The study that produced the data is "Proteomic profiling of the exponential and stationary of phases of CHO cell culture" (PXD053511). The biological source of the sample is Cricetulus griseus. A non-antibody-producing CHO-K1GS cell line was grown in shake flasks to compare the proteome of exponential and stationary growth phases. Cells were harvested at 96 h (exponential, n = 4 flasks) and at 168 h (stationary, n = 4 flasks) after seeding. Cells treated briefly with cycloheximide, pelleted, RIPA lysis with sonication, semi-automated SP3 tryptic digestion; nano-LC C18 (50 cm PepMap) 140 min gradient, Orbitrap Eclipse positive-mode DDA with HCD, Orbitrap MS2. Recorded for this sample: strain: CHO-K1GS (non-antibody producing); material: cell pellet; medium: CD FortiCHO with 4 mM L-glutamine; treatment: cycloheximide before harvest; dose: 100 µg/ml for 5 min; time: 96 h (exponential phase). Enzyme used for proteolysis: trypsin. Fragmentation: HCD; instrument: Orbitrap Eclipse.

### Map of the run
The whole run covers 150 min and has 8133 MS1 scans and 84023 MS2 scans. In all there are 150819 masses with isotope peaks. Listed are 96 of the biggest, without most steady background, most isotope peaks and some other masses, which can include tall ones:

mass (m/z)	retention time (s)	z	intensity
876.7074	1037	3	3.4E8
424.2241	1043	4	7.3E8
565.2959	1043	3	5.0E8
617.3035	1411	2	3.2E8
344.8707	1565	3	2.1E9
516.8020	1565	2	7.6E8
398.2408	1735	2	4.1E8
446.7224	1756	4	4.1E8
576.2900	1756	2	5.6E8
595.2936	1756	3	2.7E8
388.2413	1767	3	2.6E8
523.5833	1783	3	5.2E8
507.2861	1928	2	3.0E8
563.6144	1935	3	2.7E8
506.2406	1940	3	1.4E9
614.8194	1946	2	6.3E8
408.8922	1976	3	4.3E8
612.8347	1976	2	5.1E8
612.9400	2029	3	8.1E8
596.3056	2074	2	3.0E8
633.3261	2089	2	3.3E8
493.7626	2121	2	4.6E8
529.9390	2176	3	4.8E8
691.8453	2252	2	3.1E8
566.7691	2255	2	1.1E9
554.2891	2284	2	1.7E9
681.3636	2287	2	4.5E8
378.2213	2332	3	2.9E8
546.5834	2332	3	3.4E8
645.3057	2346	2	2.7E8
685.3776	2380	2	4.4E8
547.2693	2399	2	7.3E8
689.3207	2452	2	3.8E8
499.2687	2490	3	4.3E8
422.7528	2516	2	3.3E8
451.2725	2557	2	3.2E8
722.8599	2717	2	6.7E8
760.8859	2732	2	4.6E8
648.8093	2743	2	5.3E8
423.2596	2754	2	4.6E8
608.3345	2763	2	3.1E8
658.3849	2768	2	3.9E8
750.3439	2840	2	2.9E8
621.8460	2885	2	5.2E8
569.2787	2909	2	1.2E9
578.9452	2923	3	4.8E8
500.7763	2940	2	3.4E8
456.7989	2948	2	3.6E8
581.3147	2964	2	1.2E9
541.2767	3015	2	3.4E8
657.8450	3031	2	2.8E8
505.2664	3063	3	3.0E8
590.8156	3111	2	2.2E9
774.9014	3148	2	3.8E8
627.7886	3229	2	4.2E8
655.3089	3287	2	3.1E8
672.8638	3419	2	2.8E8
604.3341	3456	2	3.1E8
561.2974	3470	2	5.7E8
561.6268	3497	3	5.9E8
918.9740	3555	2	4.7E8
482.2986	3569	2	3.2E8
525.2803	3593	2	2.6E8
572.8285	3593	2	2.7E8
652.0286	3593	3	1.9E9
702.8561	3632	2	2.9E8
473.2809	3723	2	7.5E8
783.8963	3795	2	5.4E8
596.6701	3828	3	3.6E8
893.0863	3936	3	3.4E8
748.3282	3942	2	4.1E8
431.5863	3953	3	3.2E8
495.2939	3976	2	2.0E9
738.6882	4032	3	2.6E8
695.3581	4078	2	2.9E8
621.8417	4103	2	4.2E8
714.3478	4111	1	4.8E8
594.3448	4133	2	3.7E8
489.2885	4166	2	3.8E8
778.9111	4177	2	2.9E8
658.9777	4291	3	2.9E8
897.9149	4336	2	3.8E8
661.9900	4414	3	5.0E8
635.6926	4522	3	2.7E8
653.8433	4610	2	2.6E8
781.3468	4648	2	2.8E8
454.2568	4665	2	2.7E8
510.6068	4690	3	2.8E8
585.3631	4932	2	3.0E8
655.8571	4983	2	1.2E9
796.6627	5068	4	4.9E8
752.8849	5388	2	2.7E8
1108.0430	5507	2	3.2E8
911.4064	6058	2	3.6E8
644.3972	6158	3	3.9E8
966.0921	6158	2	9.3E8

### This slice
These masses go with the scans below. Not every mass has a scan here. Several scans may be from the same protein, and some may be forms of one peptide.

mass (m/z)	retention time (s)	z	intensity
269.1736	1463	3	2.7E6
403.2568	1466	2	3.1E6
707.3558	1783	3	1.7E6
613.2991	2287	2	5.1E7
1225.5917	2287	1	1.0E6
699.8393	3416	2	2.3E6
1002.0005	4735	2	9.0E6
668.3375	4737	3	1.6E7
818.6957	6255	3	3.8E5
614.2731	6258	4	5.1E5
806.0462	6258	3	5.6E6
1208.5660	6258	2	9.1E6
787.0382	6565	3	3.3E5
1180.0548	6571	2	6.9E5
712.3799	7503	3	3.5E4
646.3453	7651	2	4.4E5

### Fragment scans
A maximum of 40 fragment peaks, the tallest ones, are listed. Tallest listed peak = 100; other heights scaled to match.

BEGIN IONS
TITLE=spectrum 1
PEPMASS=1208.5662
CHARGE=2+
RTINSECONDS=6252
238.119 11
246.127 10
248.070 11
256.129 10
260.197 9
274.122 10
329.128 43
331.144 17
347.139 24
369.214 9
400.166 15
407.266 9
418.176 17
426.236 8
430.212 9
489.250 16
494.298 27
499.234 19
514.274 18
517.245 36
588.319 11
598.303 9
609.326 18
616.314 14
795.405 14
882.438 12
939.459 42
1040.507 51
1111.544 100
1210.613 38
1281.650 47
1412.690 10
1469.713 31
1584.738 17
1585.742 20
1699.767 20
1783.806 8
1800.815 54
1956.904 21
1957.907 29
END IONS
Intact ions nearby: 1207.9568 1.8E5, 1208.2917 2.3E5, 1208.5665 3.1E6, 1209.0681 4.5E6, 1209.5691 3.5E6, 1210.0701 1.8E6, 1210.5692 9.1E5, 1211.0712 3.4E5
ID: VSC[Carbamidomethyl]LGVTDDGMAVATGSWDSFLK
Assignment confidence: high, 99%
Matched peaks: 246.127 (C[Carbamidomethyl]L-CO internal); 248.070 (SC[Carbamidomethyl] internal); 260.197 (y2); 274.122 (C[Carbamidomethyl]L internal); 329.128 (b3-H2O); 331.144 (C[Carbamidomethyl]LG internal); 347.139 (b3); 407.266 (y3); 418.176 (SC[Carbamidomethyl]LG internal); 430.212 (C[Carbamidomethyl]LGV internal); 489.250 (a5); 494.298 (y4); 499.234 (b5-H2O); 517.245 (b5); 588.319 (a6); 598.303 (b6-H2O); 609.326 (y5); 616.314 (b6); 795.405 (y6); 882.438 (y7); 939.459 (y8); 1040.507 (y9); 1111.544 (y10); 1210.613 (y11); 1281.650 (y12); 1412.690 (y13); 1469.713 (y14); 1584.738 (y15); 1585.742 (y15 iso1); 1699.767 (y16); 1800.815 (y17); 1956.904 (y19); 1957.907 (y19 iso1)

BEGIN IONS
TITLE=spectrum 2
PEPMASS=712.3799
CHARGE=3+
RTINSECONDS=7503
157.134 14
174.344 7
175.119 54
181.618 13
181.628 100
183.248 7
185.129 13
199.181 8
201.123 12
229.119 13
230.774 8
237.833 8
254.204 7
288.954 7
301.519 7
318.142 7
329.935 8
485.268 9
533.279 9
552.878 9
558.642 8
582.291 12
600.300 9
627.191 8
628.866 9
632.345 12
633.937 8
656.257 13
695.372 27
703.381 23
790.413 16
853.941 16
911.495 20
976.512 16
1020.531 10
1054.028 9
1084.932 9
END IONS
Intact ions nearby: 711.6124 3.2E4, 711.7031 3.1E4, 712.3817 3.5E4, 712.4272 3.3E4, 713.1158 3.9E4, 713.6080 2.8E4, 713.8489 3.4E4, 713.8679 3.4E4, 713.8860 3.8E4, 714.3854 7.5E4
ID: unidentified

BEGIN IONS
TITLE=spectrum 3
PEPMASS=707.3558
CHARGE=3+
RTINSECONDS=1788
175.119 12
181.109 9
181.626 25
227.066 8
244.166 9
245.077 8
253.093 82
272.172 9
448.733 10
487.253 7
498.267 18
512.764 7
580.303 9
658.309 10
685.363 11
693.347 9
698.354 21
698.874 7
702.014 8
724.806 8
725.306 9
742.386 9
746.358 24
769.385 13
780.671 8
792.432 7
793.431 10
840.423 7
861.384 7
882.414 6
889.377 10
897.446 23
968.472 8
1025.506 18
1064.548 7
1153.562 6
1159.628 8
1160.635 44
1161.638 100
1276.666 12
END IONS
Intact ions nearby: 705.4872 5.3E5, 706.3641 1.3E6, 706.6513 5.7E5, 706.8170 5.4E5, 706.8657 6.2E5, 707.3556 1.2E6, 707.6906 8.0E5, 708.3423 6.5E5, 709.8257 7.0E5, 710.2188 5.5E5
ID: LRGDTAAGPGAGAGAGAAAEPEPR
Assignment confidence: high, 99%
Matched peaks: 175.119 (y1); 272.172 (y2); 448.733 (b10 2+); 498.267 (y4); 512.764 (b12 2+); 685.363 (b7); 698.354 (y6); 742.386 (b8); 769.385 (y7); 840.423 (y8); 897.446 (y9); 968.472 (y10); 1025.506 (y11); 1153.562 (y13)

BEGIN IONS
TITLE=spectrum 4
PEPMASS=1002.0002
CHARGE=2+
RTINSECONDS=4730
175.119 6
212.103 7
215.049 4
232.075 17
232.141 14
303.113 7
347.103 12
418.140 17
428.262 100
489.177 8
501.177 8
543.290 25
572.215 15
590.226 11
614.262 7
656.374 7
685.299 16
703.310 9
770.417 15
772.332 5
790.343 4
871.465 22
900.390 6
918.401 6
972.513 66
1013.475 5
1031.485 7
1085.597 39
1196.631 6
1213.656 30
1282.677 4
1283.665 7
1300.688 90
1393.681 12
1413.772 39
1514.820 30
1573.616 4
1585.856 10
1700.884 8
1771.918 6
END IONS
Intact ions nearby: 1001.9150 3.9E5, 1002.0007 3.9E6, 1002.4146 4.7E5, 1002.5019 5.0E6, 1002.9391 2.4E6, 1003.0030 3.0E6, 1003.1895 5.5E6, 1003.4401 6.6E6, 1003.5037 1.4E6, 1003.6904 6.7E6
ID: AC[Carbamidomethyl]ADATLSQITTNIDPVGR
Assignment confidence: high, 99%
Matched peaks: 175.119 (y1); 232.075 (b2); 232.141 (y2); 303.113 (b3); 347.103 (C[Carbamidomethyl]AD internal); 418.140 (b4); 428.262 (y4); 489.177 (b5); 543.290 (y5); 572.215 (b6-H2O); 590.226 (b6); 656.374 (y6); 685.299 (b7-H2O); 703.310 (b7); 770.417 (y7); 772.332 (b8-H2O); 790.343 (b8); 871.465 (y8); 900.390 (b9-H2O); 918.401 (b9); 972.513 (y9); 1013.475 (b10-H2O); 1031.485 (b10); 1085.597 (y10); 1196.631 (y11-NH3); 1213.656 (y11); 1282.677 (y12-H2O); 1283.665 (y12-NH3); 1300.688 (y12); 1413.772 (y13); 1514.820 (y14); 1585.856 (y15); 1700.884 (y16); 1771.918 (y17)

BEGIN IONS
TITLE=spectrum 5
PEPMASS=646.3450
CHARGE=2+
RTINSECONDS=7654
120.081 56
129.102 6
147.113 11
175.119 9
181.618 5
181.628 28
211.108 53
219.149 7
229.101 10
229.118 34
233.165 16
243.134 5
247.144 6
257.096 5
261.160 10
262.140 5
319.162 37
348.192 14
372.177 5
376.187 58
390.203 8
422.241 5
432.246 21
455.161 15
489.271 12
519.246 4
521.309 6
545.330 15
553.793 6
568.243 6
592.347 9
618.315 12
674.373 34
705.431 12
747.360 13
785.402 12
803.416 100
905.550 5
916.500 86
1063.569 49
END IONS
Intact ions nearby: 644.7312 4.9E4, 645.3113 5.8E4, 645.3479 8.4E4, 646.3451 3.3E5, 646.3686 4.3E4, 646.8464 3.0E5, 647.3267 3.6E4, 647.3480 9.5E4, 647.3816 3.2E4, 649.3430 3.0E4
ID: [Acetyl]-SVFLEELLGDK
Assignment confidence: high, 99%
Matched peaks: 120.081 (immonium F); 129.102 (y1-H2O); 147.113 (y1); 211.108 (b2-H2O); 219.149 (VF-CO internal); 229.118 (b2); 233.165 (FL-CO internal); 243.134 (LE internal); 247.144 (VF internal); 261.160 (FL internal); 262.140 (y2); 319.162 (y3); 348.192 (a3); 372.177 (LEE internal); 376.187 (b3); 390.203 (FLE internal); 432.246 (y4); 489.271 (b4); 519.246 (FLEE internal); 545.330 (y5); 618.315 (b5); 674.373 (y6); 747.360 (b6); 785.402 (y7-H2O); 803.416 (y7); 916.500 (y8); 1063.569 (y9)

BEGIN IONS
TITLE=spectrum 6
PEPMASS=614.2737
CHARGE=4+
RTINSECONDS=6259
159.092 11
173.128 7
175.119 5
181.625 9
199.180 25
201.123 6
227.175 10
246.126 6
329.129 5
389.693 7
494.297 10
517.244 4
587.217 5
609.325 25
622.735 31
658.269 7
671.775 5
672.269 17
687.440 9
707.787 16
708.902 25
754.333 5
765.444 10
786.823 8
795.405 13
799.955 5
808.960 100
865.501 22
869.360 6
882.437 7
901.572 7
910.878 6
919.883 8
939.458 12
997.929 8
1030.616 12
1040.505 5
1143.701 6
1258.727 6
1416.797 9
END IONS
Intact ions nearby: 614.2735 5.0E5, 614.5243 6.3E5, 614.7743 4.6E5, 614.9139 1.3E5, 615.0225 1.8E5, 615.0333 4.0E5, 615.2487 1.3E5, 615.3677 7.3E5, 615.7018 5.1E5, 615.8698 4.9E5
ID: VSC[Carbamidomethyl]LGVTDDGMAVATGSWDSFLK, carrying a calcium ion in place of two protons (+37.947 Da) at an undetermined site
Assignment confidence: low, 40%
Matched peaks: 159.092 (immonium W); 329.129 (b3-H2O); 389.693 (y6-NH3 2+); 494.297 (y4); 517.244 (b5); 609.325 (y5); 795.405 (y6); 869.360 (y16 2+); 882.437 (y7); 910.878 (y17-H2O 2+); 919.883 (y17 2+); 939.458 (y8); 997.929 (y19 2+); 1040.505 (y9)

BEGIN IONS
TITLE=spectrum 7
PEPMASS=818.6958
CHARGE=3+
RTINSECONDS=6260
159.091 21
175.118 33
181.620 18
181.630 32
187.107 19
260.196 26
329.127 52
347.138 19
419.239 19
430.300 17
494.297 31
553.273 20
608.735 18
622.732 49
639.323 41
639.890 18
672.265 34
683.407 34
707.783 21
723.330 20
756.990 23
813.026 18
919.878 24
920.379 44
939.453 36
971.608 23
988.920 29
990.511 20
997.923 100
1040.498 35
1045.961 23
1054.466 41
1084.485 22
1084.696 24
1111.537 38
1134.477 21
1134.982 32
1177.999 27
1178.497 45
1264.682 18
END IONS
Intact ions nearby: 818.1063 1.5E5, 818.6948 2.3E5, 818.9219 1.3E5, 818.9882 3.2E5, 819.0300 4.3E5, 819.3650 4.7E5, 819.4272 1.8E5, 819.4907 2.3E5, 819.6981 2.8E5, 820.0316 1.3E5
ID: VSC[Carbamidomethyl]LGVTDDGMAVATGSWDSFLK + a calcium ion in place of two protons (+37.947 Da) (site open)
Assignment confidence: low, 40%
Matched peaks: 159.091 (immonium W); 187.107 (b2); 260.196 (y2); 329.127 (b3-H2O); 347.138 (b3); 494.297 (y4); 919.878 (y17 2+); 920.379 (y17 2+ iso1); 939.453 (y8); 988.920 (y19-H2O 2+); 997.923 (y19 2+); 1040.498 (y9); 1045.961 (y20-NH3 2+); 1054.466 (y20 2+); 1111.537 (y10); 1134.477 (y21 2+); 1134.982 (y21 2+ iso1); 1177.999 (y22 2+); 1178.497 (y22 2+ iso1)

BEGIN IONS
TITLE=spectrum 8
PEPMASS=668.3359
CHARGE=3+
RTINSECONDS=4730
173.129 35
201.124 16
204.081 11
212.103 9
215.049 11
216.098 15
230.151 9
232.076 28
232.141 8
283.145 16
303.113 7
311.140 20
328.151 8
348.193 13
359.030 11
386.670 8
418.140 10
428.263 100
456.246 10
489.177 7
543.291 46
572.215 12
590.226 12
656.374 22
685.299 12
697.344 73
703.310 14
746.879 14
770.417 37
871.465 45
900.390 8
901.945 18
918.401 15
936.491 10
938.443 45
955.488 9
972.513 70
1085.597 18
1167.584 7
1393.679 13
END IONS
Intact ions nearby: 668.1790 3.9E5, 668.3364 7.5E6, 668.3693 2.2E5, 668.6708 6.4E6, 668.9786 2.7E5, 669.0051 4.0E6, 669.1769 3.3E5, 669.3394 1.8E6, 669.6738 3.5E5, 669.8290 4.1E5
Same neutral mass as scan 4, at another charge and at about the same time. Shared peaks include scan 4's y2, y4, y5, y6, y7, y8, y9 and y10.
ID: AC[Carbamidomethyl]ADATLSQITTNIDPVGR
Assignment confidence: high, 99%
Matched peaks: 173.129 (LS-CO internal); 201.124 (LS internal); 204.081 (a2); 216.098 (SQ internal); 232.076 (b2); 232.141 (y2); 303.113 (b3); 418.140 (b4); 428.263 (y4); 489.177 (b5); 543.291 (y5); 572.215 (b6-H2O); 590.226 (b6); 656.374 (y6); 685.299 (b7-H2O); 703.310 (b7); 770.417 (y7); 871.465 (y8); 900.390 (b9-H2O); 918.401 (b9); 955.488 (y9-NH3); 972.513 (y9); 1085.597 (y10)

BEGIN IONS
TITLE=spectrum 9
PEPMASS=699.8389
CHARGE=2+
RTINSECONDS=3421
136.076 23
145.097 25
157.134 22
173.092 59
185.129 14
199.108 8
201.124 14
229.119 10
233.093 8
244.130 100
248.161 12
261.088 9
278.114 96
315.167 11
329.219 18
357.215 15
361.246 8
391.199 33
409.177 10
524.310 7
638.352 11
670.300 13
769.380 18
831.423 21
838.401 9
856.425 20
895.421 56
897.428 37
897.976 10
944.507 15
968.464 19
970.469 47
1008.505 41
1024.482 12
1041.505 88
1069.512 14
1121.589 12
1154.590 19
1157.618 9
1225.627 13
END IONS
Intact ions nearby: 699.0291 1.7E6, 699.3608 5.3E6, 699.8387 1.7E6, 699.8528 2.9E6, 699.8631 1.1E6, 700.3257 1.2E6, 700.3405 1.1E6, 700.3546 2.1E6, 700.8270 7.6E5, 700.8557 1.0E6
ID: unassigned

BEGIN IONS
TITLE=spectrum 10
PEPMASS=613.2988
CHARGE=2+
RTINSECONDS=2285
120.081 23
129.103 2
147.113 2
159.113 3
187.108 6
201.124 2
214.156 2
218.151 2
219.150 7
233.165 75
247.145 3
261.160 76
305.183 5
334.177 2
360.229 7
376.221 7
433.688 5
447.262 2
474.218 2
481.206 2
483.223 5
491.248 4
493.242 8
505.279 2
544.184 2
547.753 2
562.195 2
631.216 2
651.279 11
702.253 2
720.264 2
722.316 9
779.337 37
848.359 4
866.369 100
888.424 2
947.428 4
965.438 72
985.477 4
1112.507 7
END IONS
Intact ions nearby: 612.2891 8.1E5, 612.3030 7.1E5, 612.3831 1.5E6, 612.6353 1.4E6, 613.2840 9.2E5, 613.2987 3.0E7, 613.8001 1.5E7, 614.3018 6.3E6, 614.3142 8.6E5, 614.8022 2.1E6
ID: LFVSGAC[Carbamidomethyl]DASAK
Assignment confidence: high, 99%
Matched peaks: 120.081 (immonium F); 129.103 (y1-H2O); 147.113 (y1); 159.113 (VS-CO internal); 187.108 (VS internal); 201.124 (y2-NH3); 218.151 (y2); 219.150 (FV-CO internal); 233.165 (a2); 247.145 (FV internal); 261.160 (b2); 305.183 (y3); 334.177 (FVS internal); 360.229 (b3); 376.221 (y4); 433.688 (y9 2+); 447.262 (b4); 474.218 (y5-NH3); 483.223 (y10 2+); 491.248 (y5); 547.753 (y11-H2O 2+); 651.279 (y6); 722.316 (y7); 779.337 (y8); 848.359 (y9-H2O); 866.369 (y9); 947.428 (y10-H2O); 965.438 (y10); 1112.507 (y11)

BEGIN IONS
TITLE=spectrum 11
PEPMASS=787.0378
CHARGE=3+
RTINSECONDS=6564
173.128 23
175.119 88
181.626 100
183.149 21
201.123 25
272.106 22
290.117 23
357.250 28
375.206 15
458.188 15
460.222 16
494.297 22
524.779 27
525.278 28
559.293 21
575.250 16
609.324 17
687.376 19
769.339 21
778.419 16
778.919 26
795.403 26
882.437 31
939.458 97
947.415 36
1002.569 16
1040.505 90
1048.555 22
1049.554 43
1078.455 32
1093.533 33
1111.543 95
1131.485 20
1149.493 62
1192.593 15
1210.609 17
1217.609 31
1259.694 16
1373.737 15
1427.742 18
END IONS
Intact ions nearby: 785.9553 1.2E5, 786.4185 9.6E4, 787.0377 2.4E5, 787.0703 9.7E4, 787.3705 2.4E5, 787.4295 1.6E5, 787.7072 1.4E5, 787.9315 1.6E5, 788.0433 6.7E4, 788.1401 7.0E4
Compared with scan 1, this peptide measures about 57.03 Da lighter. Recurring here: scan 1's y4, y5, y6, y7, y8, y9, y10 and y11. Shifted by that mass: scan 1's b3 to 290.117, b5 to 460.222, b6 to 559.293.
ID: VSCLGVTDDGMAVATGSWDSFLK
Assignment confidence: high, 99%
Matched peaks: 173.128 (VT-CO internal); 201.123 (VT internal); 272.106 (b3-H2O); 290.117 (b3); 460.222 (b5); 494.297 (y4); 559.293 (b6); 609.324 (y5); 795.403 (y6); 882.437 (y7); 939.458 (y8); 947.415 (b10); 1040.505 (y9); 1078.455 (b11); 1093.533 (y10-H2O); 1111.543 (y10); 1131.485 (b12-H2O); 1149.493 (b12); 1192.593 (y11-H2O); 1210.609 (y11)

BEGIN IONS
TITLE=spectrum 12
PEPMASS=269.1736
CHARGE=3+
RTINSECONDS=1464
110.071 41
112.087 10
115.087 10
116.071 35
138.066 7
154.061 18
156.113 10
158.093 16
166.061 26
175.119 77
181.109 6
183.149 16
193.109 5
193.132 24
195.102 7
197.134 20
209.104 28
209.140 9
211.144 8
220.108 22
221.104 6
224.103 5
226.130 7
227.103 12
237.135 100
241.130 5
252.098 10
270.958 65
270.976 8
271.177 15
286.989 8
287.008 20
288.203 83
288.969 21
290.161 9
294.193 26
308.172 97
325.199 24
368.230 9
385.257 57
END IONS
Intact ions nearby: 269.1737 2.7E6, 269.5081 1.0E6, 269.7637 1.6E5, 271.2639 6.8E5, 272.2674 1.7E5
ID: VHAIPLR
Assignment confidence: high, 99%
Matched peaks: 110.071 (immonium H); 112.087 (immonium R-NH3); 158.093 (y1-NH3); 175.119 (y1); 181.109 (HA-CO internal); 183.149 (IP-CO internal); 193.132 (y3 2+); 209.104 (HA internal); 209.140 (a2); 211.144 (IP internal); 237.135 (b2); 271.177 (y2-NH3); 288.203 (y2); 290.161 (b3-H2O); 308.172 (b3); 368.230 (y3-NH3); 385.257 (y3)

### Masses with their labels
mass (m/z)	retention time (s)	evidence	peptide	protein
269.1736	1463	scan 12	VHAIPLR	GNB1
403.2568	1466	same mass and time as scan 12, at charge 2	VHAIPLR	GNB1
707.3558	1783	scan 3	LRGDTAAGPGAGAGAGAAAEPEPR	Nxn
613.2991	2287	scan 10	LFVSGAC[Carbamidomethyl]DASAK	GNB1
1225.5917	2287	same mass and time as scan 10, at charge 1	LFVSGAC[Carbamidomethyl]DASAK	GNB1
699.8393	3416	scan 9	unlabelled	-
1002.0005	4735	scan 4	AC[Carbamidomethyl]ADATLSQITTNIDPVGR	a variant or close relative of GNB1
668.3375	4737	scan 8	AC[Carbamidomethyl]ADATLSQITTNIDPVGR	a variant or close relative of GNB1
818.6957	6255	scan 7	VSC[Carbamidomethyl]LGVTDDGMAVATGSWDSFLK with a calcium ion in place of two protons (+37.947 Da) (unlocalised) (only a guess)	GNB1, if the peptide is right
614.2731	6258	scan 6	VSC[Carbamidomethyl]LGVTDDGMAVATGSWDSFLK and a calcium ion in place of two protons (+37.947 Da), position not fixed by the fragments (only a guess)	GNB1, if the peptide is right
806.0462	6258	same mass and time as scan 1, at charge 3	VSC[Carbamidomethyl]LGVTDDGMAVATGSWDSFLK	GNB1
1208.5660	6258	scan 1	VSC[Carbamidomethyl]LGVTDDGMAVATGSWDSFLK	GNB1
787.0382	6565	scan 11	VSCLGVTDDGMAVATGSWDSFLK	GNB1
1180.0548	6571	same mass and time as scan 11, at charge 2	VSCLGVTDDGMAVATGSWDSFLK	GNB1
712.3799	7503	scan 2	unlabelled	-
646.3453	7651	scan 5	[Acetyl]-SVFLEELLGDK	Nxn

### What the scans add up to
- Scans 1, 4, 8, 10, 11 and 12: 4 peptides of Guanine nucleotide-binding protein G(I)/G(S)/G(T) subunit beta-1 (GNB1, Q6TMK6) or of its close relatives. Scans 6 and 7 may belong here too.
- Scans 3 and 5: 2 peptides of Nucleoredoxin (Nxn, A0A8C2M2Q5). These scans cover residues 2-12 and 60-83 of its 435 residues.